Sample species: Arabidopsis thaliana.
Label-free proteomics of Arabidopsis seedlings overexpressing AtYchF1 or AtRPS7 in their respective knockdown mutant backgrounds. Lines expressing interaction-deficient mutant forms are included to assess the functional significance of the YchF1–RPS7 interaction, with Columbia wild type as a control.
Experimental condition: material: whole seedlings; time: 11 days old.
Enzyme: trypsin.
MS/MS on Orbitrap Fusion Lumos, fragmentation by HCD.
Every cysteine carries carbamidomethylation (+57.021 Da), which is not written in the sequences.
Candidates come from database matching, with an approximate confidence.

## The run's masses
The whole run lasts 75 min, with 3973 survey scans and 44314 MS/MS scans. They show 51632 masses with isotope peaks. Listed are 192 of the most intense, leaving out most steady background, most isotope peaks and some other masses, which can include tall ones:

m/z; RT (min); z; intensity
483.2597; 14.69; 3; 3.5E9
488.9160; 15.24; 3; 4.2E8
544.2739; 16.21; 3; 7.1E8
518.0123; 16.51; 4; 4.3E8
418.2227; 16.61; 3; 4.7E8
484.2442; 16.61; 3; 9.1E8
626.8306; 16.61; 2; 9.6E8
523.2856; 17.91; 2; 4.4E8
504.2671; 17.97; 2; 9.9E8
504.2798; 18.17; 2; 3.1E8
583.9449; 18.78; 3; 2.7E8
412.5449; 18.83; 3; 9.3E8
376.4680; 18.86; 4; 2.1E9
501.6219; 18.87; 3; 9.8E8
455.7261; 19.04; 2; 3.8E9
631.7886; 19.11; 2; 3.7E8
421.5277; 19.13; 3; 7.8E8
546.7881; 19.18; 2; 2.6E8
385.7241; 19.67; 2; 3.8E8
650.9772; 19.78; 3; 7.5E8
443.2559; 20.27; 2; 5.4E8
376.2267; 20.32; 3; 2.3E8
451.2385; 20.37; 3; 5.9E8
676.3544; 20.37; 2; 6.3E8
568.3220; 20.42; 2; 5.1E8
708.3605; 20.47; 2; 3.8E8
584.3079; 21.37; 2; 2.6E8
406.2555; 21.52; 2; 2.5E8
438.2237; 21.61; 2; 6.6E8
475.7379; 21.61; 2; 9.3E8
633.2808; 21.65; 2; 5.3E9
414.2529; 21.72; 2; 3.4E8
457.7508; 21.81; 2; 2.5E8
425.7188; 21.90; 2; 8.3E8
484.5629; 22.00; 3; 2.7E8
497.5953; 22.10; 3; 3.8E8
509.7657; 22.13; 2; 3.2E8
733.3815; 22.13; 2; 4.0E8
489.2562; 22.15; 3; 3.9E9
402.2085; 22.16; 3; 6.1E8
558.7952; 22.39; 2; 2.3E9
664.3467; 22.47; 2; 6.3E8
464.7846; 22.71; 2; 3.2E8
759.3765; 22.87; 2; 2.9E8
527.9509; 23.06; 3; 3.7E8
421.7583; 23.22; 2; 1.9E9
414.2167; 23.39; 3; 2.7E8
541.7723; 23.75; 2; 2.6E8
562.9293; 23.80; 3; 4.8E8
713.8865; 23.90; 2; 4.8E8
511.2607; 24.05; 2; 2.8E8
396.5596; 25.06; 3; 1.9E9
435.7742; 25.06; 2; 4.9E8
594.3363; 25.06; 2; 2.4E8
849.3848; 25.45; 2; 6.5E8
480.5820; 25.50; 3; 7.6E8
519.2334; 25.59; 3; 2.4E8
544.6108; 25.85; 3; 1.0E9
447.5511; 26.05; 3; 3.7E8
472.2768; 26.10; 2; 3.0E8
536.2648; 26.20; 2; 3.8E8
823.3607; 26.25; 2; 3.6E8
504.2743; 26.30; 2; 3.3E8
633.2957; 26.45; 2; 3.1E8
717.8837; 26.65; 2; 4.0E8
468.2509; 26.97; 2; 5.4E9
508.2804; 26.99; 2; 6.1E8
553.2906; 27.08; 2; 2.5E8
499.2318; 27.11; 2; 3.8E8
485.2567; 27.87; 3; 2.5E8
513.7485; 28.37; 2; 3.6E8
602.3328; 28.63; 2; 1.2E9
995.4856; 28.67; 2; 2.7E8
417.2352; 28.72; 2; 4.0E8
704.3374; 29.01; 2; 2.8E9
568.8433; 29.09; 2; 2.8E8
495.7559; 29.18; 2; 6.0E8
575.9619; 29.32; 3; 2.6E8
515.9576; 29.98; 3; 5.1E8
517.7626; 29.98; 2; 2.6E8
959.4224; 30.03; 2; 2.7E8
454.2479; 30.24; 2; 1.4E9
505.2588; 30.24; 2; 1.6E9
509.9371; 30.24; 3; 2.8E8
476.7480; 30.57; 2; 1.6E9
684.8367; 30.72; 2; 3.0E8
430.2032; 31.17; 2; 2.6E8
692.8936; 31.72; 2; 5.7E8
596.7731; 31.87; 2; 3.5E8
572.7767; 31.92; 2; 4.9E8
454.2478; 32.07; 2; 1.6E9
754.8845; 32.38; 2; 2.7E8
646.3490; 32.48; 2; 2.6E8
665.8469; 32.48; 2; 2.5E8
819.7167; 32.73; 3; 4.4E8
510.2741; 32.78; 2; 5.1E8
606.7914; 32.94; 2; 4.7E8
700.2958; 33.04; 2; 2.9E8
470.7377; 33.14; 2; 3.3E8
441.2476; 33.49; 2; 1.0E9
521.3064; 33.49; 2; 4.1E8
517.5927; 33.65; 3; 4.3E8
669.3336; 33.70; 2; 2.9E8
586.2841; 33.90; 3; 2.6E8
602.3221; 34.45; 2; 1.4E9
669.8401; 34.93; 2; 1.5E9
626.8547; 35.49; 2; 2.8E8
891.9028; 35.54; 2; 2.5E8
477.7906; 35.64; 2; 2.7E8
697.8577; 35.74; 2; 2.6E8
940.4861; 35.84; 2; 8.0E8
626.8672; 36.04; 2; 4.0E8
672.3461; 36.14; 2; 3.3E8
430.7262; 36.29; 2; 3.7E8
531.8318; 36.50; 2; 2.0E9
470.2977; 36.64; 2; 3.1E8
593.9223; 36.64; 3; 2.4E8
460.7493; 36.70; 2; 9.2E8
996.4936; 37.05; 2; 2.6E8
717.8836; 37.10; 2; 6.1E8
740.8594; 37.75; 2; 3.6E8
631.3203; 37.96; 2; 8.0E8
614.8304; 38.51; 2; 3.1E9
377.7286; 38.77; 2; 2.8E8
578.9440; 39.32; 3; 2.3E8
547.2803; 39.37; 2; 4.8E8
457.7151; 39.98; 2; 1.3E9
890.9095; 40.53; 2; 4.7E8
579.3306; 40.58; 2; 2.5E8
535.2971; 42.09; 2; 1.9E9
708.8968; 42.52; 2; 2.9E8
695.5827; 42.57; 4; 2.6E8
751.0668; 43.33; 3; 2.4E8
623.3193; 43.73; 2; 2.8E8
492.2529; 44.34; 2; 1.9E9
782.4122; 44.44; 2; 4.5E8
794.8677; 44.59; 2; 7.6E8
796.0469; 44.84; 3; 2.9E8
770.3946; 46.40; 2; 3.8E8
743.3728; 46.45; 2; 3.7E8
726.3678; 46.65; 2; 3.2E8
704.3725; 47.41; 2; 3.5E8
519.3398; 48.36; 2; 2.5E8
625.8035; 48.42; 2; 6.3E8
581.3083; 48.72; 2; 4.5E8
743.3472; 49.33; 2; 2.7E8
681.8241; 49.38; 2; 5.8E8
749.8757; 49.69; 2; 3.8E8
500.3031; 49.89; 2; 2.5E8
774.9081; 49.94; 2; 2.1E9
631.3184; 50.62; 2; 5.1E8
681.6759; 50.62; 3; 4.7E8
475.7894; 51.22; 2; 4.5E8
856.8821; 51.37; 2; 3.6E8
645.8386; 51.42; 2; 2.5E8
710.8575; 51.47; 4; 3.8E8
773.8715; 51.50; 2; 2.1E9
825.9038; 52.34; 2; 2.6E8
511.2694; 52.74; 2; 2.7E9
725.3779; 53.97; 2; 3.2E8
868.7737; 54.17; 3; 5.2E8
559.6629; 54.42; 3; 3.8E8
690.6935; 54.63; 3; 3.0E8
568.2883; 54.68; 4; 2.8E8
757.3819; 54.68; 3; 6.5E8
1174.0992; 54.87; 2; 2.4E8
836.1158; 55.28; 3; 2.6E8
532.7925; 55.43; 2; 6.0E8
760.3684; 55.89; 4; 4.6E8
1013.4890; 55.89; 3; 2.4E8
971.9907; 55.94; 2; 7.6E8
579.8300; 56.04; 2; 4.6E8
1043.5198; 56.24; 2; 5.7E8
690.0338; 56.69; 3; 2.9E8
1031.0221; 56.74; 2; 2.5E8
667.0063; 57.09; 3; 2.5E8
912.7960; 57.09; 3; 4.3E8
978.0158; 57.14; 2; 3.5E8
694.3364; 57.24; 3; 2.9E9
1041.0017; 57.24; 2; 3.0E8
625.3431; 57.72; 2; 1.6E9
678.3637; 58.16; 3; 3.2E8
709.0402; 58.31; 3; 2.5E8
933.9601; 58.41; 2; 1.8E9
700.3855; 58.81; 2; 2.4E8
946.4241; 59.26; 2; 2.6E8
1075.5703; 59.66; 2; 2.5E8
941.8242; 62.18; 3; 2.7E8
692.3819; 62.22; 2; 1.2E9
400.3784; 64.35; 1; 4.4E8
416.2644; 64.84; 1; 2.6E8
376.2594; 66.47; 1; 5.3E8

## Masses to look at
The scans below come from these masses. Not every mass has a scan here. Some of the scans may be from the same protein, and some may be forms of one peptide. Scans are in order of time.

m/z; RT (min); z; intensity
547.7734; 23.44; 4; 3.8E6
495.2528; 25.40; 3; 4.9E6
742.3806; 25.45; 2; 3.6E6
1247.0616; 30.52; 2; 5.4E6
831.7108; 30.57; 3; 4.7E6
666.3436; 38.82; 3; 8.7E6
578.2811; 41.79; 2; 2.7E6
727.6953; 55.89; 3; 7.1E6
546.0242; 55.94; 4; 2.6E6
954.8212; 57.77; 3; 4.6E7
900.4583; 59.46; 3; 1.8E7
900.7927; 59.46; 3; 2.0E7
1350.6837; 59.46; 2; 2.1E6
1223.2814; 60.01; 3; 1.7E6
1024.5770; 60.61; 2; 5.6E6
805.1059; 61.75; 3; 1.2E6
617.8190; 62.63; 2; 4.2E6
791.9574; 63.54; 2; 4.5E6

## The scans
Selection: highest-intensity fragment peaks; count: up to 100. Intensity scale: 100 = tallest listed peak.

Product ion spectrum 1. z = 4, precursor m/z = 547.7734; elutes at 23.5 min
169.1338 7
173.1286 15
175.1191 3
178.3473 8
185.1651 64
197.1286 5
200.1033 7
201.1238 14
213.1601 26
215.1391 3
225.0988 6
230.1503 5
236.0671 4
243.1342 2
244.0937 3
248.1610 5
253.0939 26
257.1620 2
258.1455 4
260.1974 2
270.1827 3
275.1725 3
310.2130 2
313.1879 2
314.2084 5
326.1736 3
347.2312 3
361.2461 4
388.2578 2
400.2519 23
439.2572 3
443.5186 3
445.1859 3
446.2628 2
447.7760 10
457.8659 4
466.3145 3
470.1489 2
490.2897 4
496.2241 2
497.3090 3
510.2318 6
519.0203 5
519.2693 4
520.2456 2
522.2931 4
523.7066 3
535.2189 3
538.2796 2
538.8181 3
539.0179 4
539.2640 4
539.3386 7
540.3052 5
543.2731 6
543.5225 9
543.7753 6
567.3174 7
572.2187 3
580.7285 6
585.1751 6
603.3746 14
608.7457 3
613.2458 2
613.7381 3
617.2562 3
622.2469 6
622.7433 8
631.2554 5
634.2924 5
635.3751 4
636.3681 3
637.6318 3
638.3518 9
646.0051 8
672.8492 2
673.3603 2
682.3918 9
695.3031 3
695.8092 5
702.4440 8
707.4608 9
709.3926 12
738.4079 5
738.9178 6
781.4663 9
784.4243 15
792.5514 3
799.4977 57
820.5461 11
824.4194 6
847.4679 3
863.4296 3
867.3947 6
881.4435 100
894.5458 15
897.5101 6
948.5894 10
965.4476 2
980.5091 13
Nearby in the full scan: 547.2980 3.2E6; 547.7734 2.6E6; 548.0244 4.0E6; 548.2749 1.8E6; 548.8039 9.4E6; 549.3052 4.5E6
Candidates:
  DHGCDKGFENTKPVLETIK [99%]
From: Dienelactone hydrolase domain-containing protein (At3g23600, A0A654FBX6)
Peak identities: 799.50 -> y(7) | 253.09 -> b(2) | 400.25 -> y(7)^2 | 603.37 -> y(5) | 543.52 -> p-17^4 | 646.01 -> y(17)^3 | 622.74 -> b(11)-17^2 | 702.44 -> y(6) | 580.73 -> b(10)^2 | 225.10 -> a(2) | 585.18 -> b(5) | 543.78 -> p-17^4 M+1 | 543.27 -> p-18^4 | 622.25 -> b(11)-18^2 | 540.31 -> PVLET internal | 738.41 -> y(13)^2 | 519.02 -> y(18)^4 | 631.26 -> b(11)^2 | 695.81 -> b(12)^2 M+1 | 361.25 -> y(3) | 519.27 -> y(18)^4 M+1 | 490.29 -> y(4) | 695.30 -> b(12)^2 | 636.37 -> y(11)^2 | 523.71 -> b(9)^2 | 572.22 -> b(10)-17^2 | 439.26 -> PVLE internal | 310.21 -> PVL internal | 260.20 -> y(2) | 470.15 -> b(4) | 496.22 -> b(13)^3

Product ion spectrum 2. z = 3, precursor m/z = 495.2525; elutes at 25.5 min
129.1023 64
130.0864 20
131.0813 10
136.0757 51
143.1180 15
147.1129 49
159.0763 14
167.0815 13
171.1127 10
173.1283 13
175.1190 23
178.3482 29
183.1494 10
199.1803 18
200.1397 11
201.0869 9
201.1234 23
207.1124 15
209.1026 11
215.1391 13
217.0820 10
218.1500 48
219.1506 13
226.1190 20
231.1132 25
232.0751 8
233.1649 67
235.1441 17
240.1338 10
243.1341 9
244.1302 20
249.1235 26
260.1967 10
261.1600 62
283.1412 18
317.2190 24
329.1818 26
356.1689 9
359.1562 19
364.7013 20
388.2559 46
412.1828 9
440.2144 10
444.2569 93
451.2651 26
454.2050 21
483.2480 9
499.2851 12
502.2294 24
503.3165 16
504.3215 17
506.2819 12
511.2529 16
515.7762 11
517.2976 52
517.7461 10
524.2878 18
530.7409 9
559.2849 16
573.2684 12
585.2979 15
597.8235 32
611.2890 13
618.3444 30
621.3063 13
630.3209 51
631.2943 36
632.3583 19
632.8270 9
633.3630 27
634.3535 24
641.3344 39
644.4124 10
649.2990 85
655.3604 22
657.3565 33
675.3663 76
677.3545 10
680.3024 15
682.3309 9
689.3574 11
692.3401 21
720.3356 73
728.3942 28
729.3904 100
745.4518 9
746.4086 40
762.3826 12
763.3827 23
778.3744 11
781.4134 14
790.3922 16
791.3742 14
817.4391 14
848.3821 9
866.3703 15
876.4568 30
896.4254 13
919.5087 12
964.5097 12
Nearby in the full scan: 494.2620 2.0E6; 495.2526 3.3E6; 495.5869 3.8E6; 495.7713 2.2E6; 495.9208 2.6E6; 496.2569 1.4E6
Candidates:
  EFDKFAAGTEAVAK [99%]
From: Phosphoglycerate kinase 3, cytosolic (PGK3, Q9SAJ4)
Peak identities: 649.30 -> b(5)-18 | 675.37 -> y(7) | 720.34 -> b(6)-18 | 129.10 -> y(1)-18 | 517.30 -> y(5) | 147.11 -> y(1) | 218.15 -> y(2) | 388.26 -> y(4) | 746.41 -> y(8) | 657.36 -> y(7)-18 | 618.34 -> y(6) | 728.39 -> y(8)-18 | 329.18 -> y(7)-18^2 | 249.12 -> a(2) | 317.22 -> y(3) | 502.23 -> b(4)-18 | 201.12 -> y(2)-17 | 130.09 -> y(1)-17 | 364.70 -> y(8)-18^2 | 359.16 -> AGTE internal | 791.37 -> b(7)-18 | 817.44 -> y(9) | 964.51 -> y(10) | 499.29 -> y(5)-18 | 200.14 -> y(2)-18

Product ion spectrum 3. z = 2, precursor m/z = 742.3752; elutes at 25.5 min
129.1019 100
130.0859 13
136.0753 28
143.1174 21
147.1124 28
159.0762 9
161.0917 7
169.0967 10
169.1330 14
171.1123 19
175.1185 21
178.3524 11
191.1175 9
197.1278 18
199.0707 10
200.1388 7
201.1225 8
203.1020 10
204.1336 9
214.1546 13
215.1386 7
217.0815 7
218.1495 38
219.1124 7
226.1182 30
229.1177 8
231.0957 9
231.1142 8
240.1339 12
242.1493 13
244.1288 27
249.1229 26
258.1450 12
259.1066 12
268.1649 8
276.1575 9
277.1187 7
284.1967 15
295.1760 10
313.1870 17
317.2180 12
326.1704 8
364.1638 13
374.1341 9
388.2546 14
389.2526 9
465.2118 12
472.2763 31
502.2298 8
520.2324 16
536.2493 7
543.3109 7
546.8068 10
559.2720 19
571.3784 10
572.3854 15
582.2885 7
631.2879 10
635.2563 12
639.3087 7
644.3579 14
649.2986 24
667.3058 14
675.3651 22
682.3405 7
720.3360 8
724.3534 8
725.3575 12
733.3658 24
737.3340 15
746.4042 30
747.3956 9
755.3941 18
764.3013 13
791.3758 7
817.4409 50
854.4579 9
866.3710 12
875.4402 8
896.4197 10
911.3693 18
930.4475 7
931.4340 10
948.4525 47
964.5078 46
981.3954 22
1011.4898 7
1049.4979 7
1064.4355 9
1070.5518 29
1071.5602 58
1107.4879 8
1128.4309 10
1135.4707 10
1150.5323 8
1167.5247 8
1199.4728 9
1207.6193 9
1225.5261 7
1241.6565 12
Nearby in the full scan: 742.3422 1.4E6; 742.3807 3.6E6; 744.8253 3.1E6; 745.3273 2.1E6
Same neutral mass as scan 2, at another charge and at about the same time. Shared peaks include scan 2's y(1), y(2), y(3), y(4), y(7), y(8), y(9) and y(10).
Candidates:
  EFDKFAAGTEAVAK [99%]
From: Phosphoglycerate kinase 3, cytosolic (PGK3, Q9SAJ4)
Peak identities: 129.10 -> y(1)-18 | 817.44 -> y(9) | 964.51 -> y(10) | 218.15 -> y(2) | 746.40 -> y(8) | 147.11 -> y(1) | 249.12 -> a(2) | 649.30 -> b(5)-18 | 733.37 -> p-18^2 | 675.37 -> y(7) | 520.23 -> b(4) | 667.31 -> b(5) | 388.25 -> y(4) | 130.09 -> y(1)-17 | 242.15 -> AVA internal | 317.22 -> y(3) | 259.11 -> b(2)-18 | 546.81 -> y(11)^2 | 374.13 -> b(3)-18 | 1207.62 -> y(12) | 1167.52 -> b(11) | 720.34 -> b(6)-18 | 502.23 -> b(4)-18 | 201.12 -> y(2)-17 | 200.14 -> y(2)-18 | 639.31 -> a(5) | 791.38 -> b(7)-18 | 277.12 -> b(2)

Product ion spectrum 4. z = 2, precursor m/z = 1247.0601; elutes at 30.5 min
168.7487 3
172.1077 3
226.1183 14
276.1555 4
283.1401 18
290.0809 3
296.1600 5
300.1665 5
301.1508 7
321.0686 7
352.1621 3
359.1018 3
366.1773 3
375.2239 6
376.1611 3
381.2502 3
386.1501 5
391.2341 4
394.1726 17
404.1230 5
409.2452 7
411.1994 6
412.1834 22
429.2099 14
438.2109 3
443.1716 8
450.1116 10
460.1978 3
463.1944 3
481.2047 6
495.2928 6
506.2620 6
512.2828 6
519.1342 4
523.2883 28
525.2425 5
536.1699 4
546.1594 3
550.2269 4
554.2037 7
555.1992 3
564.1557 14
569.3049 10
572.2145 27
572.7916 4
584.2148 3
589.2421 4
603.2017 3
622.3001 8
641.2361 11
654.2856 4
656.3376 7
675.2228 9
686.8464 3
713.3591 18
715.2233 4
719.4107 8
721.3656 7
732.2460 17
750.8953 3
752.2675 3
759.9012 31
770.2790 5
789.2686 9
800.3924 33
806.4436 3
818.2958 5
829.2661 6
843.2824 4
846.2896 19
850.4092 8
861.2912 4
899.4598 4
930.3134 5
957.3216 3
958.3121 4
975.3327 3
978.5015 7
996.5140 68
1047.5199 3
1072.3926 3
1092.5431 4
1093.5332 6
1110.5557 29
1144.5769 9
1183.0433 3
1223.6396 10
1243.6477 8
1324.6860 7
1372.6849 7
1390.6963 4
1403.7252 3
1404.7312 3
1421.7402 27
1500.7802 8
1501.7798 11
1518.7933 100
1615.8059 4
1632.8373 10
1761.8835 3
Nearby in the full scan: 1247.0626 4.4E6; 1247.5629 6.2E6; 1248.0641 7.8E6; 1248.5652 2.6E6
Candidates:
  (+42.01)-SGPQCCENPPTLNPVSGSGHVEK [99%]
From: Dienelactone hydrolase domain-containing protein (At3g23600, A0A654FBX6)
Peak identities: 1518.79 -> y(15) | 996.51 -> y(10) | 800.39 -> y(8) | 759.90 -> y(15)^2 | 1110.56 -> y(11) | 523.29 -> PPTLN internal | 572.21 -> b(5) | 1421.74 -> y(14) | 412.18 -> b(4) | 713.36 -> y(7) | 283.14 -> GPQ internal | 732.25 -> b(6) | 394.17 -> b(4)-18 | 564.16 -> CCEN internal | 226.12 -> PQ internal | 1501.78 -> y(15)-17 | 1223.64 -> y(12) | 450.11 -> CCE internal | 1632.84 -> y(16) | 569.30 -> y(5) | 789.27 -> PQCCEN internal | 675.22 -> PQCCE internal | 1500.78 -> y(15)-18 | 443.17 -> GPQC internal | 554.20 -> b(5)-18 | 656.34 -> y(6) | 1324.69 -> y(13) | 321.07 -> CC internal | 409.25 -> PPTL internal | 978.50 -> y(10)-18 | 512.28 -> y(4) | 375.22 -> y(3) | 1093.53 -> y(11)-17 | 296.16 -> PPT internal | 386.15 -> PQC internal | 404.12 -> CEN internal | 861.29 -> b(7) | 1092.54 -> y(11)-18 | 899.46 -> y(9) | 276.16 -> y(2) | 1615.81 -> y(16)-17 | 958.31 -> b(8)-17 | 715.22 -> b(6)-17 | 843.28 -> b(7)-18 | 975.33 -> b(8) | 290.08 -> CE internal | 1761.88 -> y(17) | 750.90 -> y(15)-18^2 | 366.18 -> HVE internal | 1404.73 -> y(14)-18 M+1 | 1072.39 -> b(9) | 957.32 -> b(8)-18 | 1403.73 -> y(14)-18

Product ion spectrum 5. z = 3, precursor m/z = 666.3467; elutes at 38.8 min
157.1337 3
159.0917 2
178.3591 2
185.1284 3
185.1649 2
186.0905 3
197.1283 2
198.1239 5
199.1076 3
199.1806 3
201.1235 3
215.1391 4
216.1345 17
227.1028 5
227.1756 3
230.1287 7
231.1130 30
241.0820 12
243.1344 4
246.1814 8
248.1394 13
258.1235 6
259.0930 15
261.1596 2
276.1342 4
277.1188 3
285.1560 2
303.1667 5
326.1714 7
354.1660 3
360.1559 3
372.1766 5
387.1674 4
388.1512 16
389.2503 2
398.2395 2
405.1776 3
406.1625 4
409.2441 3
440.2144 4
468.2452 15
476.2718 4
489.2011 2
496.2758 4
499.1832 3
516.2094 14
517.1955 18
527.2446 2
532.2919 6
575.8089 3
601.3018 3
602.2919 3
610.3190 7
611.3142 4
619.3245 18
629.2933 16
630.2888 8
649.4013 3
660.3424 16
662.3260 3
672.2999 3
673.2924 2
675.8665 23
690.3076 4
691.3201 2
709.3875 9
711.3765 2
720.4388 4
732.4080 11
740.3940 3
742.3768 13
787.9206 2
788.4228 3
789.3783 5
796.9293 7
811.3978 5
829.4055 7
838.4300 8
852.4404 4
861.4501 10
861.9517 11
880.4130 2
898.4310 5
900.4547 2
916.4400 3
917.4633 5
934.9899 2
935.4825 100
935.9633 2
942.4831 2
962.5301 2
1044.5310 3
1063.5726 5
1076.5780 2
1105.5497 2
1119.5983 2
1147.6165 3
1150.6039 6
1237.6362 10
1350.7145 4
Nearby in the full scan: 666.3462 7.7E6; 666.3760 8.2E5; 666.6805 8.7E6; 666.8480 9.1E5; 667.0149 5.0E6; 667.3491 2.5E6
Candidates:
  QFEEILSSKPEVNSYVK [99%]
From: Dienelactone hydrolase domain-containing protein (At3g23600, A0A654FBX6)
Peak identities: 935.48 -> y(8) | 675.87 -> y(12)^2 | 619.32 -> y(11)^2 | 517.20 -> b(4)-17 | 216.13 -> SK internal | 660.34 -> p-18^3 | 629.29 -> b(5)-18 | 388.15 -> b(3)-17 | 259.09 -> EE internal | 468.25 -> y(8)^2 | 516.21 -> b(4)-18 | 248.14 -> a(2) | 742.38 -> b(6)-18 | 241.08 -> EE-18 internal | 861.95 -> y(15)^2 M+1 | 732.41 -> y(13)^2 | 1237.64 -> y(11) | 861.45 -> y(15)^2 | 709.39 -> y(6) | 246.18 -> y(2) | 838.43 -> y(7) | 610.32 -> y(5) | 796.93 -> y(14)^2 | 829.41 -> b(7)-18 | 326.17 -> PEV internal | 532.29 -> y(9)^2 | 258.12 -> b(2)-18 | 1150.60 -> y(10) | 303.17 -> SSK internal | 917.46 -> y(8)-18 | 372.18 -> EEI internal | 227.10 -> PE internal | 198.12 -> SK-18 internal | 1063.57 -> y(9) | 690.31 -> PEVNSY internal | 440.21 -> PEVN internal | 406.16 -> FEE internal | 215.14 -> EI-28 internal | 387.17 -> b(3)-18 | 1350.71 -> y(12) | 276.13 -> b(2) | 852.44 -> y(15)-18^2 | 496.28 -> y(4) | 243.13 -> EI internal | 575.81 -> y(10)^2 | 409.24 -> y(3) | 788.42 -> y(14)-17^2 | 199.18 -> IL-28 internal | 916.44 -> b(8)-18 | 201.12 -> LS internal | 354.17 -> EEI-18 internal | 1044.53 -> b(9)-18 | 227.18 -> IL internal | 405.18 -> b(3) | 277.12 -> FE internal | 199.11 -> PE-28 internal | 934.99 -> y(16)^2 | 527.24 -> PEVNS internal | 787.92 -> y(14)-18^2 | 285.16 -> SSK-18 internal

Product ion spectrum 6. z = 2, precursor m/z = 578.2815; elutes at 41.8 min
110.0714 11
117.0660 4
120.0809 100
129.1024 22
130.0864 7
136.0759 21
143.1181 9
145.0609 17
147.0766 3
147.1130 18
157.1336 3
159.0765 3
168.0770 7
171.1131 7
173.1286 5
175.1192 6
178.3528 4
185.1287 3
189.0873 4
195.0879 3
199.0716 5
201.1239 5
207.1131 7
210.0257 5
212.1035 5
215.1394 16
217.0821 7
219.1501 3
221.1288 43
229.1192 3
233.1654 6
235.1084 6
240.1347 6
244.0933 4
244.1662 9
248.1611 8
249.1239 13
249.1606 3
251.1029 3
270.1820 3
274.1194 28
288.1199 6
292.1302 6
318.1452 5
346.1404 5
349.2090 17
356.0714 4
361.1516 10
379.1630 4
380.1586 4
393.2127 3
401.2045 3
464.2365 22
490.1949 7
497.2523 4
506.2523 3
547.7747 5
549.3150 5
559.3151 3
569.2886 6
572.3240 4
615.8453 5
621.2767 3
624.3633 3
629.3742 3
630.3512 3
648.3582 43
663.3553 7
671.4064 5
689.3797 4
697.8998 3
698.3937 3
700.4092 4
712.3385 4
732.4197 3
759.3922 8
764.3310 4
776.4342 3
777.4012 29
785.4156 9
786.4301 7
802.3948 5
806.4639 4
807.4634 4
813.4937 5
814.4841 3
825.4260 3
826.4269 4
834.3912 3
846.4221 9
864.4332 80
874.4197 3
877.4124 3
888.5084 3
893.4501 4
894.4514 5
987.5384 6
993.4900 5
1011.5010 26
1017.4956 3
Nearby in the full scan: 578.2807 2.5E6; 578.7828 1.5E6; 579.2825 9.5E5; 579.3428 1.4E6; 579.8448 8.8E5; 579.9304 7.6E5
Candidates:
  (+43.01)-TFSEALDTTK [85%]
From: Phosphoglycerate kinase 3, cytosolic (PGK3, Q9SAJ4)
Peak identities: 120.08 -> imm. F | 864.43 -> y(8) | 648.36 -> y(6) | 777.40 -> y(7) | 274.12 -> b(2)-18 | 1011.50 -> y(9) | 464.24 -> y(4) | 129.10 -> y(1)-18 | 147.11 -> y(1) | 145.06 -> b(1) | 349.21 -> y(3) | 361.15 -> b(3)-18 | 846.42 -> y(8)-18 | 759.39 -> y(7)-18 | 248.16 -> y(2) | 490.19 -> b(4)-18 | 207.11 -> FS-28 internal | 217.08 -> SE internal | 130.09 -> y(1)-17 | 235.11 -> FS internal | 288.12 -> SEA internal | 292.13 -> b(2) | 199.07 -> SE-18 internal | 201.12 -> LD-28 internal | 993.49 -> y(9)-18 | 497.25 -> y(9)-18^2 | 379.16 -> b(3) | 117.07 -> a(1) | 189.09 -> SE-28 internal | 185.13 -> AL internal | 506.25 -> y(9)^2 | 559.32 -> y(5)-18 | 401.20 -> SEAL internal | 229.12 -> LD internal | 630.35 -> y(6)-18 | 157.13 -> AL-28 internal

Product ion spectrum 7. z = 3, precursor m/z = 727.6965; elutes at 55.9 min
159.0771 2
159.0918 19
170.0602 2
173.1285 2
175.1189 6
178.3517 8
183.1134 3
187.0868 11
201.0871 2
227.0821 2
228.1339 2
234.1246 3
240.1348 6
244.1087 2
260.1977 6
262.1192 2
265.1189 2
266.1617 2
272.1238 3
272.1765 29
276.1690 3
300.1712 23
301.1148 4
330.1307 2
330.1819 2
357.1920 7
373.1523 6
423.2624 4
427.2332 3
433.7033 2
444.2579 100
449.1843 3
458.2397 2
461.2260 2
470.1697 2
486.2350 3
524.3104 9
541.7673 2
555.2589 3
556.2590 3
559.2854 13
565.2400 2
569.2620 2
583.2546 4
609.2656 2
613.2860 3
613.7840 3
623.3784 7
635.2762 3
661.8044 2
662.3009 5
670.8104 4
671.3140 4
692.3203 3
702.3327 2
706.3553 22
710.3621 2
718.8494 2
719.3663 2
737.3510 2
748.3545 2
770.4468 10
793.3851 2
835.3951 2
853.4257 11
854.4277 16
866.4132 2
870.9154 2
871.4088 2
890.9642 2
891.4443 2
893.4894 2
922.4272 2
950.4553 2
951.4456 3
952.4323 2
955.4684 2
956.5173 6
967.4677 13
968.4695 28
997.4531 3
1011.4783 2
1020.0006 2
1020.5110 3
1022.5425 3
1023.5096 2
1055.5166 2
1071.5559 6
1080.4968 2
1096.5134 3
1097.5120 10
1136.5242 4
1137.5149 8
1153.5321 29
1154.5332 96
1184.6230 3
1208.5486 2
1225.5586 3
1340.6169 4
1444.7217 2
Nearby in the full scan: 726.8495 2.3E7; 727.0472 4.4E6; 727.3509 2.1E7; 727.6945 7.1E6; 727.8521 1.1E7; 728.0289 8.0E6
Candidates:
  AAEEAHKEMLDWFVTYIK [99%]
From: Dienelactone hydrolase domain-containing protein (At3g23600, A0A654FBX6)
Peak identities: 159.09 -> imm. W | 770.45 -> y(6) | 524.31 -> y(4) | 623.38 -> y(5) | 260.20 -> y(2) | 956.52 -> y(7) | 1071.56 -> y(8) | 423.26 -> y(3) | 613.78 -> b(11)^2 M+1 | 1225.56 -> b(11) | 272.12 -> b(3) | 997.45 -> b(9) | 1020.51 -> y(16)^2 M+1 | 613.29 -> b(11)^2 | 1184.62 -> y(9) | 866.41 -> b(8) | 955.47 -> y(15)^2 | 871.41 -> b(15)-17^2 | 737.35 -> b(7) | 1444.72 -> y(11) | 952.43 -> b(16)-18^2 | 1208.55 -> b(11)-17 | 1055.52 -> y(17)^2 | 1011.48 -> y(16)-17^2 | 1020.00 -> y(16)^2 | 609.27 -> b(6) | 870.92 -> b(15)-18^2 | 433.70 -> b(8)^2 | 890.96 -> y(14)^2
Another precursor seems to contribute: LWGENFFDPATR (2+), giving 175.12 -> y(1) | 276.17 -> y(2) | 300.17 -> b(2) | 357.19 -> b(3) | 444.26 -> y(4) | 486.24 -> b(4) | 559.29 -> y(5) | 706.36 -> y(6) | 853.43 -> y(7) | 967.47 -> y(8) | 1096.51 -> y(9) | 1153.53 -> y(10)

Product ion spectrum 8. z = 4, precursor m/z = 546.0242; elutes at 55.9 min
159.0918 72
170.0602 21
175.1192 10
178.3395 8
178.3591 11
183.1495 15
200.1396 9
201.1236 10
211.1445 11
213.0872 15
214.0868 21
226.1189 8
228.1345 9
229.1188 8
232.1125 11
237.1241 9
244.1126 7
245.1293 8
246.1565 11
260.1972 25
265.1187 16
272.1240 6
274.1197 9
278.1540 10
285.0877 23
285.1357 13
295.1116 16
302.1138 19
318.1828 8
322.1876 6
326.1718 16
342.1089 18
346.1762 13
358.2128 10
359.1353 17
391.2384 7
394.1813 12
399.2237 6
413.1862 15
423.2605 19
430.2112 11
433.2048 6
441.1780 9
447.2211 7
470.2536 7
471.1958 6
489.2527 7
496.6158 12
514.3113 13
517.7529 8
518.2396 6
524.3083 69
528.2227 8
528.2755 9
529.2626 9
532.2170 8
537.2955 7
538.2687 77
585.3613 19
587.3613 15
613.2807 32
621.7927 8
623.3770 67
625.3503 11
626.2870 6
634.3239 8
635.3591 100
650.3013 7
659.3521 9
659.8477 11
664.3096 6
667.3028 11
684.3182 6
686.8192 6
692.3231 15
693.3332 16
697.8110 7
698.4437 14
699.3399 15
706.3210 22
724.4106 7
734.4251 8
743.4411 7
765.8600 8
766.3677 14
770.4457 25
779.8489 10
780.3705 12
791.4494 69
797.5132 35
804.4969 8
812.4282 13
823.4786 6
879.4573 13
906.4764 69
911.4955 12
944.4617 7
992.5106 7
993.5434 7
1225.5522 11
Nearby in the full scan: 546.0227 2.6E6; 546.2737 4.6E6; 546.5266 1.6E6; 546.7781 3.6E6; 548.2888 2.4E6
Same neutral mass as scan 7, in a different charge state and at about the same time. Shared peaks include that scan's b(3), b(11), b(11)^2, y(2), y(3), y(4), y(5) and y(6).
Candidates:
  AAEEAHKEMLDWFVTYIK [90%]
From: Dienelactone hydrolase domain-containing protein (At3g23600, A0A654FBX6)
Peak identities: 159.09 -> imm. W | 524.31 -> y(4) | 623.38 -> y(5) | 613.28 -> b(11)^2 | 260.20 -> y(2) | 770.45 -> y(6) | 706.32 -> b(12)^2 | 423.26 -> y(3) | 1225.55 -> b(11) | 779.85 -> b(13)^2 | 697.81 -> b(12)-17^2 | 470.25 -> y(7)-17^2 | 272.12 -> b(3)

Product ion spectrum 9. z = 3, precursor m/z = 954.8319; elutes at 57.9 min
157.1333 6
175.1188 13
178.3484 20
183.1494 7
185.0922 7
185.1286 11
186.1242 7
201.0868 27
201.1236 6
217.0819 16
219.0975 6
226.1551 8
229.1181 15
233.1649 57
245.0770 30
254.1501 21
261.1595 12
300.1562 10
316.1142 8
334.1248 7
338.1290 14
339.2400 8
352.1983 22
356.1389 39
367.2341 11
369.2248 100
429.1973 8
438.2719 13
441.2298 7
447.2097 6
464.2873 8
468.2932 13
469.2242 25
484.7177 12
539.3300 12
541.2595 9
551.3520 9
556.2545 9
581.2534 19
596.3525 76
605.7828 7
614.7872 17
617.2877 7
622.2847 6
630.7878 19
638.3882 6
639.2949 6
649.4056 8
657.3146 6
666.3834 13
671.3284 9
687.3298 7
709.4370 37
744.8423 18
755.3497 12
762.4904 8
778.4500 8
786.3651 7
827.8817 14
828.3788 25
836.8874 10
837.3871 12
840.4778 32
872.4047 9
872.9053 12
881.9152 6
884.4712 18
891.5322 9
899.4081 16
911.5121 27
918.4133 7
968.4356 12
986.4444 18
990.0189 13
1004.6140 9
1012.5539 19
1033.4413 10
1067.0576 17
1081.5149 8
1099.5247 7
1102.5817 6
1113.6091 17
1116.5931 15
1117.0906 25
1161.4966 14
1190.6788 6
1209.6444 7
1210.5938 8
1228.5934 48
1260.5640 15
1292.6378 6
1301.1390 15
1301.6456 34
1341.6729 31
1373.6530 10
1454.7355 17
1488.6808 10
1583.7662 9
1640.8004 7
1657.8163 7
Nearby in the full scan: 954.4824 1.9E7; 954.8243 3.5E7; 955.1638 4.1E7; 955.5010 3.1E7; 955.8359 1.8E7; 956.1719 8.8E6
Candidates:
  MSHISTGGGASLELLEGKPLPGVLALDEA [99%]
From: Phosphoglycerate kinase 3, cytosolic (PGK3, Q9SAJ4)
Peak identities: 356.14 -> b(3) | 201.09 -> y(2)-18 | 1117.09 -> b(23)^2 M+1 | 469.22 -> b(4) | 254.15 -> PGV internal | 986.44 -> b(11) | 884.47 -> y(9) | 1067.06 -> b(22)^2 | 1454.74 -> b(15) | 614.79 -> b(13)^2 | 899.41 -> b(10) | 1116.59 -> b(23)^2 | 338.13 -> b(3)-18 | 438.27 -> PGVLA internal | 990.02 -> b(20)^2 | 484.72 -> b(11)-18^2 | 968.44 -> b(11)-18 | 367.23 -> LPGV internal | 300.16 -> LEG internal | 671.33 -> b(14)^2 | 1583.77 -> b(16) | 541.26 -> b(12)-18^2 | 556.25 -> b(5) | 429.20 -> y(4)-18 | 339.24 -> KPL internal | 1081.51 -> b(12)-18 | 316.11 -> y(3)-18 | 464.29 -> PLPGV internal | 334.12 -> y(3) | 1099.52 -> b(12) | 441.23 -> a(4) | 605.78 -> b(13)-18^2 | 1640.80 -> b(17) | 219.10 -> y(2) | 447.21 -> y(4) | 639.29 -> b(6)-18
Another precursor seems to contribute: FIPSNTFAHYDQVLDTTAMLGAVPPR (3+), giving 175.12 -> y(1) | 261.16 -> b(2) | 369.22 -> y(3) | 468.29 -> y(4) | 539.33 -> y(5) | 596.35 -> y(6) | 709.44 -> y(7) | 840.48 -> y(8) | 911.51 -> y(9) | 1113.61 -> y(11)

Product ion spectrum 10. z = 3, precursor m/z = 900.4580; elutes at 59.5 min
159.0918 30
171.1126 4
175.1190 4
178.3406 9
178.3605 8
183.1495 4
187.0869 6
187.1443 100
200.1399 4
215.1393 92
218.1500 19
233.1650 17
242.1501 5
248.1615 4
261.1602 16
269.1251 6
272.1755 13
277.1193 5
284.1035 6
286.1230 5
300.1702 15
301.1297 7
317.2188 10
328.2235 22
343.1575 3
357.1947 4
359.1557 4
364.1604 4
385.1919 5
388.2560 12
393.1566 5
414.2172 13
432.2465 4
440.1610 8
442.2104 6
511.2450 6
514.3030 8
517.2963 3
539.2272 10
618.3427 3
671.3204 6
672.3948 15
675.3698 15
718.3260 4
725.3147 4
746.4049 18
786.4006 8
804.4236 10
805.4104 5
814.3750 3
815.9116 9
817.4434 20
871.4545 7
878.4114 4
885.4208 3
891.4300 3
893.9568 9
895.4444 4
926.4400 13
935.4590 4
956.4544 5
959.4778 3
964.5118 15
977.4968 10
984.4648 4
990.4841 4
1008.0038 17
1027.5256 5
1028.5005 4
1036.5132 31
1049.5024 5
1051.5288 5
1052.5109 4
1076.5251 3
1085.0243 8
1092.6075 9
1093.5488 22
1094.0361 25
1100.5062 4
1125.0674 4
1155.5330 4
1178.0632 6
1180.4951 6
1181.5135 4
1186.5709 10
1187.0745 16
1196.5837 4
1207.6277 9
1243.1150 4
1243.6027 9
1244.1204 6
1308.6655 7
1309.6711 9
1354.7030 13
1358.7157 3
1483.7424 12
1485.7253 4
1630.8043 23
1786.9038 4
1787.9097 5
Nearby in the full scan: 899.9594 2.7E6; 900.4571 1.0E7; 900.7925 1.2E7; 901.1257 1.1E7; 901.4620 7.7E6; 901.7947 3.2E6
Compared with scan 3, this peptide measures about 1215.62 Da heavier. The peaks in common include scan 3's y(2), y(3), y(4), y(7), y(8), y(9), y(10) and y(12).
Candidates:
  TIIWNGPMGVFEFDKFAAGTEAVAK [99%]
From: Phosphoglycerate kinase 3, cytosolic (PGK3, Q9SAJ4)
Peak identities: 187.14 -> a(2) | 215.14 -> b(2) | 1036.51 -> y(20)^2 | 159.09 -> imm. W | 1630.80 -> y(15) | 328.22 -> b(3) | 817.44 -> y(9) | 218.15 -> y(2) | 746.40 -> y(8) | 1008.00 -> y(19)^2 | 1187.07 -> y(22)^2 M+1 | 300.17 -> IW internal | 675.37 -> y(7) | 964.51 -> y(10) | 1354.70 -> y(13) | 414.22 -> IWN internal | 272.18 -> IW-28 internal | 1483.74 -> y(14) | 388.26 -> y(4) | 317.22 -> y(3) | 1186.57 -> y(22)^2 | 1207.63 -> y(12) | 1092.61 -> y(11) | 893.96 -> y(17)^2 | 815.91 -> y(15)^2 | 514.30 -> b(4) | 1085.02 -> y(21)-17^2 | 301.13 -> WN internal | 1178.06 -> y(22)-17^2 | 269.13 -> NGP internal | 1787.91 -> y(17) M+1 | 242.15 -> AVA internal | 286.12 -> GPM internal | 385.19 -> PMGV internal | 277.12 -> FE internal | 171.11 -> AV internal | 1786.90 -> y(17) | 359.16 -> AGTE internal | 895.44 -> b(8)-18 | 200.14 -> y(2)-18 | 1243.12 -> y(23)^2 | 618.34 -> y(6) | 959.48 -> y(18)^2 | 517.30 -> y(5)

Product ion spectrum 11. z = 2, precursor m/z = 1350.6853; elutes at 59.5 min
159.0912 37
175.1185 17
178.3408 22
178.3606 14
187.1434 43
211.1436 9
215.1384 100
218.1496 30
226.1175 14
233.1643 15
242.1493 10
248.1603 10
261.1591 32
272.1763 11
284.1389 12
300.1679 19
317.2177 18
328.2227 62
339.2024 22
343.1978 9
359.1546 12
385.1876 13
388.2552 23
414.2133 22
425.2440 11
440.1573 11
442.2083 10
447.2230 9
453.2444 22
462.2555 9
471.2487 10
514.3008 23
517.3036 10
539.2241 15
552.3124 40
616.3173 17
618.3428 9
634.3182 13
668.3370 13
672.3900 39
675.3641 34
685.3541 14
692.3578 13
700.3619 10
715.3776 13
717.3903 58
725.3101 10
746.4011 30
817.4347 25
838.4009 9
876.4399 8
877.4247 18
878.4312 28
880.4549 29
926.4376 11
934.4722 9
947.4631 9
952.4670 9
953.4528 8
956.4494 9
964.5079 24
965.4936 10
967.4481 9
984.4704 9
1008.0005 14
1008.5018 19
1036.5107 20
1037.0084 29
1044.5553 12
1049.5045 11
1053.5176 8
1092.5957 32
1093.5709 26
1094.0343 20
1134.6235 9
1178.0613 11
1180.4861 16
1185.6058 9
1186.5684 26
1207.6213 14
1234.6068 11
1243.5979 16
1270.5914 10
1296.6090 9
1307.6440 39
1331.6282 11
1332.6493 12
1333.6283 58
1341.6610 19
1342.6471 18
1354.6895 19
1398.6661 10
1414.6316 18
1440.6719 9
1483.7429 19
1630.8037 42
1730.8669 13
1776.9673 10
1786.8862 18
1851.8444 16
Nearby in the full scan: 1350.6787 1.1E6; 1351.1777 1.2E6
Candidates:
  TIIWNGPMGVFEFDKFAAGTEAVAK as its M+1 isotope [99%]
From: Phosphoglycerate kinase 3, cytosolic (PGK3, Q9SAJ4)
Peak identities: 215.14 -> b(2) | 328.22 -> b(3) | 187.14 -> a(2) | 1630.80 -> y(15) | 159.09 -> imm. W | 675.36 -> y(7) | 1092.60 -> y(11) | 746.40 -> y(8) | 218.15 -> y(2) | 1037.01 -> y(20)^2 M+1 | 1186.57 -> y(22)^2 | 817.43 -> y(9) | 964.51 -> y(10) | 388.26 -> y(4) | 514.30 -> b(4) | 414.21 -> IWN internal | 1036.51 -> y(20)^2 | 1341.66 -> p-17^2 | 1008.50 -> y(19)^2 M+1 | 1354.69 -> y(13) | 1483.74 -> y(14) | 1786.89 -> y(17) | 317.22 -> y(3) | 1207.62 -> y(12) | 685.35 -> b(6) | 1008.00 -> y(19)^2 | 385.19 -> PMGV internal | 668.34 -> b(6)-17 | 359.15 -> AGTE internal | 1178.06 -> y(22)-17^2 | 1234.61 -> y(23)-17^2 | 517.30 -> y(5) | 242.15 -> AVA internal | 952.47 -> b(9)-18 | 618.34 -> y(6) | 953.45 -> b(9)-17

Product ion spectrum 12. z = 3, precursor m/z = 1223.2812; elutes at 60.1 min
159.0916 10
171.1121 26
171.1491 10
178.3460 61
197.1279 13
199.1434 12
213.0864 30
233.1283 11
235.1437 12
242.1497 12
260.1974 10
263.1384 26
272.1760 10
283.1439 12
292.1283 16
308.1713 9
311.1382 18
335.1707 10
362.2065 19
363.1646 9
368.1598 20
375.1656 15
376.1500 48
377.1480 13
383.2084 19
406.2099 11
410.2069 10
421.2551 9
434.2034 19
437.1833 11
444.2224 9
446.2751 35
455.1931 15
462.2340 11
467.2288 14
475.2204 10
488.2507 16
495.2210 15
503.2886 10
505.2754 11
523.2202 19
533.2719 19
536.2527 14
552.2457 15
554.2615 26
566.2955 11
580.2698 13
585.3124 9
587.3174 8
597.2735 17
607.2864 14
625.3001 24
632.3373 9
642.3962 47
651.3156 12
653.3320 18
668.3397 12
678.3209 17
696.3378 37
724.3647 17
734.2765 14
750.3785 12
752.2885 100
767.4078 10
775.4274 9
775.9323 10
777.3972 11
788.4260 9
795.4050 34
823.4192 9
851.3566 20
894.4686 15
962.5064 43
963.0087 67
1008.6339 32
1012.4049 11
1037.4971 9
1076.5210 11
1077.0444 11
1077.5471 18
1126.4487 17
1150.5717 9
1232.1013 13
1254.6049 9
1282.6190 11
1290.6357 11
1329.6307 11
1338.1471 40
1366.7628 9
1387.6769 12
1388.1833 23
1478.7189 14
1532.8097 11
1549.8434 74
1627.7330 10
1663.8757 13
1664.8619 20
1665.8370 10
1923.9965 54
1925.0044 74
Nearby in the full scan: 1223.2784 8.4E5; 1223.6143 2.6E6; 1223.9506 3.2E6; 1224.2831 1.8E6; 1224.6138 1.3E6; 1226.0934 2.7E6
Candidates:
  VAASGFYVVVPDYFGGDPYNPSNQDRPIPVWIK [99%]
From: Dienelactone hydrolase domain-containing protein (At3g23600, A0A654FBX6)
Peak identities: 1549.84 -> y(13) | 1925.00 -> y(16) M+1 | 963.01 -> y(16)^2 M+1 | 1924.00 -> y(16) | 376.15 -> PDY internal | 642.40 -> y(5) | 962.51 -> y(16)^2 | 1338.15 -> y(23)^2 | 696.34 -> b(7) | 446.28 -> y(3) | 795.41 -> b(8) | 1008.63 -> y(8) | 171.11 -> b(2) | 1388.18 -> y(24)^2 M+1 | 368.16 -> GFY internal | 533.27 -> b(6) | 523.22 -> PDYF internal | 383.21 -> PVW internal | 362.21 -> YVV internal | 1077.55 -> y(19)^2 M+1 | 678.32 -> b(7)-18 | 292.13 -> SGF internal | 375.17 -> PYN internal | 894.47 -> b(9) | 455.19 -> SGFY internal | 467.23 -> GFYV internal | 1663.88 -> y(14) | 377.15 -> FGGD internal | 1232.10 -> y(21)^2 | 668.34 -> a(7) | 1387.68 -> y(24)^2 | 242.15 -> b(3) | 505.28 -> a(6) | 777.40 -> b(8)-18 | 1329.63 -> y(23)-17^2 | 1077.04 -> y(19)^2 | 1532.81 -> y(13)-17 | 767.41 -> a(8) | 159.09 -> imm. W | 410.21 -> FYV internal | 260.20 -> y(2) | 775.93 -> y(13)^2 M+1 | 475.22 -> VPDY internal | 775.43 -> y(13)^2 | 1150.57 -> y(20)^2 | 363.16 -> ASGF internal

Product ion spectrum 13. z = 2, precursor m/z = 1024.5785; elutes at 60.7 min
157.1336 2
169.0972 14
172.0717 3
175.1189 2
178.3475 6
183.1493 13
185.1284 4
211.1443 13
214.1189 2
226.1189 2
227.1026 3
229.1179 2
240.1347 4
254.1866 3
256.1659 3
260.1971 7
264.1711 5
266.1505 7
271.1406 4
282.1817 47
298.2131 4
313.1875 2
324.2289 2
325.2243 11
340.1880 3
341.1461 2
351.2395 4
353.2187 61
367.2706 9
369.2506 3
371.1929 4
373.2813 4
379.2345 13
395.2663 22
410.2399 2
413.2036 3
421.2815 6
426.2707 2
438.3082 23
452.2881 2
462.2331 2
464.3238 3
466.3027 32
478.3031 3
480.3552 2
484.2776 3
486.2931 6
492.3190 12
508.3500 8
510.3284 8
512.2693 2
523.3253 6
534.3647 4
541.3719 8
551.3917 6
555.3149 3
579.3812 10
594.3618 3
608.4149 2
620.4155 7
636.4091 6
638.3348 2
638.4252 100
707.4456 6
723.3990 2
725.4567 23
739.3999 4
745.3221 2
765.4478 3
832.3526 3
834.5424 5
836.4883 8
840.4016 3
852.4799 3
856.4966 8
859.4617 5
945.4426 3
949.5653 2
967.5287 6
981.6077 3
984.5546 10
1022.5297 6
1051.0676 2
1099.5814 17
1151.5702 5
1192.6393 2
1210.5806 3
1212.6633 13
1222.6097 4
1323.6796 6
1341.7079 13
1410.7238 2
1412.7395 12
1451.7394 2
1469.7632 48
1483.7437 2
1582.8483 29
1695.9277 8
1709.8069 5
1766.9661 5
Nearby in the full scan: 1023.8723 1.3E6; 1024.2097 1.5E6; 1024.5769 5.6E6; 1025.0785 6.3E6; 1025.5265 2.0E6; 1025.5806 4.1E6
Candidates:
  APIAILGAEIDQMSPPALLK [99%]
From: Dienelactone hydrolase domain-containing protein (At3g23600, A0A654FBX6)
Peak identities: 638.43 -> y(6) | 353.22 -> b(4) | 1469.76 -> y(14) | 282.18 -> b(3) | 466.30 -> b(5) | 1582.85 -> y(15) | 438.31 -> a(5) | 725.46 -> y(7) | 395.27 -> PIAI internal | 1099.58 -> y(10) | 169.10 -> b(2) | 379.23 -> PPAL internal | 1341.71 -> y(12) | 1212.66 -> y(11) | 183.15 -> PI-28 internal | 211.14 -> PI internal | 492.32 -> PPALL internal | 1412.74 -> y(13) | 325.22 -> a(4) | 579.38 -> b(6) | 984.55 -> y(9) | 856.50 -> y(8) | 541.37 -> y(5) | 836.49 -> b(9) | 1695.93 -> y(16) | 508.35 -> PIAIL internal | 260.20 -> y(2) | 266.15 -> PPA internal | 707.45 -> b(8) | 636.41 -> b(7) | 967.53 -> y(9)-17 | 551.39 -> a(6) | 264.17 -> b(3)-18 | 1766.97 -> y(17) | 373.28 -> y(3) | 298.21 -> IAI internal | 185.13 -> IA internal | 371.19 -> LGAE internal | 254.19 -> a(3) | 949.57 -> b(10) | 608.41 -> a(7) | 157.13 -> IA-28 internal | 1410.72 -> b(14) | 229.12 -> ID internal

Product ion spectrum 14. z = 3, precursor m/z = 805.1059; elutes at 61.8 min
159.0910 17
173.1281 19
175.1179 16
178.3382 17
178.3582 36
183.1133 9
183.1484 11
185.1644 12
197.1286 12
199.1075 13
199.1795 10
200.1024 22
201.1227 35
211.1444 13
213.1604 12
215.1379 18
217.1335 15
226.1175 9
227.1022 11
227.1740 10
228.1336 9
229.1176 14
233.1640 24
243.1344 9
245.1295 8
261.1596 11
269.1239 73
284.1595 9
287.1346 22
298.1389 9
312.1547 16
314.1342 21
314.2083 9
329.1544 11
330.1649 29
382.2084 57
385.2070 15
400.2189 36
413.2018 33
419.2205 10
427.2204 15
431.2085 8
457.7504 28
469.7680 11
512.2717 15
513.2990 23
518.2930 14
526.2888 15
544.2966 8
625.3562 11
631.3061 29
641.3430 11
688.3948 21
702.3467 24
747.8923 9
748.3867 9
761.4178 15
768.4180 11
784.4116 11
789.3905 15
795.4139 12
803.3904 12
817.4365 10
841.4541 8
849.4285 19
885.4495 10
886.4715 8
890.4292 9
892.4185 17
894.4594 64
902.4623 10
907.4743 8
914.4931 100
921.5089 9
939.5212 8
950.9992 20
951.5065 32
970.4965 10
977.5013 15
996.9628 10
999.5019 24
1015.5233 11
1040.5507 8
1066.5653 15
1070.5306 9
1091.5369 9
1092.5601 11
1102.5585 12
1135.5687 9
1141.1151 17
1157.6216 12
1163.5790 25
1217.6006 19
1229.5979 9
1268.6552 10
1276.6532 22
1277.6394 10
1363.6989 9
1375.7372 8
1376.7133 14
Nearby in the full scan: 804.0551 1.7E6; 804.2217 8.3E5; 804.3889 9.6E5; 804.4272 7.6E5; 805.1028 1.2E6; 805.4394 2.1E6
Candidates:
  (+43.01)-GVSLLLPTDVVIADKFAPDANSK [90%]
From: Phosphoglycerate kinase 3, cytosolic (PGK3, Q9SAJ4) (or a close relative)
Peak identities: 269.12 -> b(3)-18 | 894.46 -> y(17)^2 | 382.21 -> b(4)-18 | 400.22 -> b(4) | 413.20 -> PTDV internal | 951.51 -> y(18)^2 M+1 | 631.31 -> y(6) | 1163.58 -> y(11) | 702.35 -> y(7) | 513.30 -> b(5) | 1276.65 -> y(12) | 200.10 -> b(2) | 287.13 -> b(3) | 314.13 -> PTD internal | 951.00 -> y(18)^2 | 512.27 -> PTDVV internal | 427.22 -> LPTD internal | 977.50 -> y(9) | 795.41 -> y(15)^2 | 625.36 -> PTDVVI internal | 419.22 -> y(4) | 885.45 -> y(17)-18^2 | 314.21 -> SLL internal | 921.51 -> b(9)-18 | 1375.74 -> y(13) | 939.52 -> b(9)

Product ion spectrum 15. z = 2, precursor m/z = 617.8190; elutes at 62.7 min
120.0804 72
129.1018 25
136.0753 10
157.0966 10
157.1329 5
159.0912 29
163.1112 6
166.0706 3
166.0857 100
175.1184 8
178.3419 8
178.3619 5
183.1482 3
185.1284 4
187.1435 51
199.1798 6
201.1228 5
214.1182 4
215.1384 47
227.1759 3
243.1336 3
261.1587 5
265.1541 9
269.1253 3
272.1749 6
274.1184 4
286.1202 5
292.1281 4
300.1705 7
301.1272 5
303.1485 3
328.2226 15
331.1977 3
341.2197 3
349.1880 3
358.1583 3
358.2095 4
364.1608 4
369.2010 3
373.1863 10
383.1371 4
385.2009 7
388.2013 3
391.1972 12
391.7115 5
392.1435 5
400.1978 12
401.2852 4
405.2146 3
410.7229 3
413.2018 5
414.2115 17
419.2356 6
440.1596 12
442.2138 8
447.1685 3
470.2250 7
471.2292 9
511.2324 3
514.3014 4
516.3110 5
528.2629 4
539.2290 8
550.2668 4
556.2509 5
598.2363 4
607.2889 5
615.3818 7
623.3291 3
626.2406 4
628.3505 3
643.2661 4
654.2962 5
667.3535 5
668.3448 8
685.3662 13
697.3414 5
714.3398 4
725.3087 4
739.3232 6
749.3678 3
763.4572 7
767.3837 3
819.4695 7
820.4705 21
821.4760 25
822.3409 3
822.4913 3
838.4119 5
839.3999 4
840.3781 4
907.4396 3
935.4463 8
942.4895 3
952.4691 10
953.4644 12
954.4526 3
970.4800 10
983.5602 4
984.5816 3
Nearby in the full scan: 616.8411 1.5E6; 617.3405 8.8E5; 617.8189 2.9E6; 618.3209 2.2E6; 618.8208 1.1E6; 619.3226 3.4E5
Relative to scan 10, the neutral mass is about 1464.73 Da lighter. Recurring here: that scan's b(2), b(3) and b(4).
Candidates:
  TIIWNGPMGVF [99%]
From: Phosphoglycerate kinase 3, cytosolic (PGK3, Q9SAJ4)
Peak identities: 166.09 -> y(1) | 120.08 -> imm. F | 187.14 -> a(2) | 215.14 -> b(2) | 159.09 -> imm. W | 129.10 -> GV-28 internal | 414.21 -> IWN internal | 328.22 -> b(3) | 685.37 -> b(6) | 953.46 -> b(9)-18 M+1 | 952.47 -> b(9)-18 | 970.48 -> b(9) | 157.10 -> GV internal | 265.15 -> y(2) | 668.34 -> b(6)-17 | 300.17 -> IW internal | 199.18 -> II-28 internal | 272.17 -> IW-28 internal | 286.12 -> GPM internal | 607.29 -> y(6) | 667.35 -> b(6)-18 | 301.13 -> WN internal | 550.27 -> y(5) | 514.30 -> b(4) | 269.13 -> NGP internal | 942.49 -> a(9) | 628.35 -> b(5) | 227.18 -> II internal

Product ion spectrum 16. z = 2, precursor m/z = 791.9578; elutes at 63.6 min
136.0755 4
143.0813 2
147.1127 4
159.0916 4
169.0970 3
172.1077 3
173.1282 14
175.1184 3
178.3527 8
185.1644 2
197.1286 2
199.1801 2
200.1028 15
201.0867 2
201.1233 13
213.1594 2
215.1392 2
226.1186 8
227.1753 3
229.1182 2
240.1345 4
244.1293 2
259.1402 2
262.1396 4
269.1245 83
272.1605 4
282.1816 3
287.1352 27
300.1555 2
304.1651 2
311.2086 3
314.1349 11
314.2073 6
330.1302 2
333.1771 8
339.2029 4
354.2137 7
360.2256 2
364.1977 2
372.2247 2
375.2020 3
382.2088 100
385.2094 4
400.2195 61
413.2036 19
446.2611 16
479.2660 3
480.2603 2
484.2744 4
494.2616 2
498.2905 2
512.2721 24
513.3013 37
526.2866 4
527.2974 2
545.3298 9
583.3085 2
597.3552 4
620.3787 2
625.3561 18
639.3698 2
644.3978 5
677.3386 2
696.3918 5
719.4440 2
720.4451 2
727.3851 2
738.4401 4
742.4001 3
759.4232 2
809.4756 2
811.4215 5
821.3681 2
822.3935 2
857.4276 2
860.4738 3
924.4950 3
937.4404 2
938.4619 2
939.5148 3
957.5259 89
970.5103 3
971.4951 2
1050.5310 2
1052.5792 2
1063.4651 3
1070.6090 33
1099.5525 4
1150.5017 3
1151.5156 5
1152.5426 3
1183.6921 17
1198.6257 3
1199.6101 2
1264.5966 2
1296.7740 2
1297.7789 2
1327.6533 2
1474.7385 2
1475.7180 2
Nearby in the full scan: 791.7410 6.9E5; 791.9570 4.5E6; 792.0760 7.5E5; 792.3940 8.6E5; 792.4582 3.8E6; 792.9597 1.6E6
Relative to scan 14, this peptide measures about 830.39 Da lighter. Shared peaks include that scan's b(2), b(3), b(4), b(5) and b(9). Shifted by that mass, divided by the ion's charge: that scan's y(11) to 333.18 (y(3) here), y(12) to 446.26 (y(4) here), y(13) to 545.33 (y(5) here), y(17)^2 to 479.27 (y(9)^2 here).
Candidates:
  (+43.01)-GVSLLLPTDVVIADK [90%]
From: Phosphoglycerate kinase 3, cytosolic (PGK3, Q9SAJ4) (or a close relative)
Peak identities: 382.21 -> b(4)-18 | 957.53 -> y(9) | 269.12 -> b(3)-18 | 400.22 -> b(4) | 513.30 -> b(5) | 1070.61 -> y(10) | 287.14 -> b(3) | 512.27 -> PTDVV internal | 413.20 -> PTDV internal | 625.36 -> PTDVVI internal | 1183.69 -> y(11) | 446.26 -> y(4) | 200.10 -> b(2) | 173.13 -> SL-28 internal | 201.12 -> SL internal | 314.13 -> PTD internal | 545.33 -> y(5) | 333.18 -> y(3) | 314.21 -> SLL internal | 644.40 -> y(6) | 147.11 -> y(1) | 262.14 -> y(2) | 939.51 -> b(9) | 172.11 -> a(2) | 479.27 -> y(9)^2 | 227.18 -> LL internal | 860.47 -> y(8) | 742.40 -> y(7)-17 | 213.16 -> VI internal | 372.22 -> a(4) | 199.18 -> LL-28 internal | 759.42 -> y(7) | 185.16 -> VI-28 internal | 300.16 -> IAD internal | 244.13 -> y(2)-18 | 1297.78 -> y(12) M+1 | 259.14 -> a(3) | 527.30 -> y(10)-17^2 | 1296.77 -> y(12)

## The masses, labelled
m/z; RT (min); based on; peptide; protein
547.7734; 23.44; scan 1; DHGCDKGFENTKPVLETIK; Dienelactone hydrolase domain-containing protein (A0A654FBX6)
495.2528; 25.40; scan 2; EFDKFAAGTEAVAK; PGK3
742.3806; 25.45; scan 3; EFDKFAAGTEAVAK; PGK3
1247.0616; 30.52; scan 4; (+42.01)-SGPQCCENPPTLNPVSGSGHVEK; Dienelactone hydrolase domain-containing protein (A0A654FBX6)
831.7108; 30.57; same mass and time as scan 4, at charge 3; (+42.01)-SGPQCCENPPTLNPVSGSGHVEK; Dienelactone hydrolase domain-containing protein (A0A654FBX6)
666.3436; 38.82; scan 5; QFEEILSSKPEVNSYVK; Dienelactone hydrolase domain-containing protein (A0A654FBX6)
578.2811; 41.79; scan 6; (+43.01)-TFSEALDTTK; PGK3
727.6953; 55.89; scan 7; AAEEAHKEMLDWFVTYIK; Dienelactone hydrolase domain-containing protein (A0A654FBX6)
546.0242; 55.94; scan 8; AAEEAHKEMLDWFVTYIK; Dienelactone hydrolase domain-containing protein (A0A654FBX6)
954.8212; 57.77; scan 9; MSHISTGGGASLELLEGKPLPGVLALDEA; PGK3
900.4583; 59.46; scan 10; TIIWNGPMGVFEFDKFAAGTEAVAK; PGK3
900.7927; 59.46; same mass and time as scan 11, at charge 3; TIIWNGPMGVFEFDKFAAGTEAVAK as its M+1 isotope; PGK3
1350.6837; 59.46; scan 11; TIIWNGPMGVFEFDKFAAGTEAVAK as its M+1 isotope; PGK3
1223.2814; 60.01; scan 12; VAASGFYVVVPDYFGGDPYNPSNQDRPIPVWIK; Dienelactone hydrolase domain-containing protein (A0A654FBX6)
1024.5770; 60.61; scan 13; APIAILGAEIDQMSPPALLK; Dienelactone hydrolase domain-containing protein (A0A654FBX6)
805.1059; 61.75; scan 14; (+43.01)-GVSLLLPTDVVIADKFAPDANSK; PGK3 (or a close relative)
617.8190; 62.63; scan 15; TIIWNGPMGVF; PGK3
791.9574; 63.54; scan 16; (+43.01)-GVSLLLPTDVVIADK; PGK3 (or a close relative)

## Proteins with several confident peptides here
- Scans 1, 4, 5, 7, 8, 12 and 13: 6 peptides of Dienelactone hydrolase domain-containing protein (At3g23600, A0A654FBX6). These scans cover residues 2-24, 63-114, 163-199 and 222-239 of its 239 residues.
- Scans 2, 3, 6, 9, 10, 11, 14, 15 and 16: 7 peptides of Phosphoglycerate kinase 3, cytosolic (PGK3, Q9SAJ4). These scans cover residues 262-284, 307-341 and 373-401 of its 401 residues. 2 of the peptides could also come from a close relative.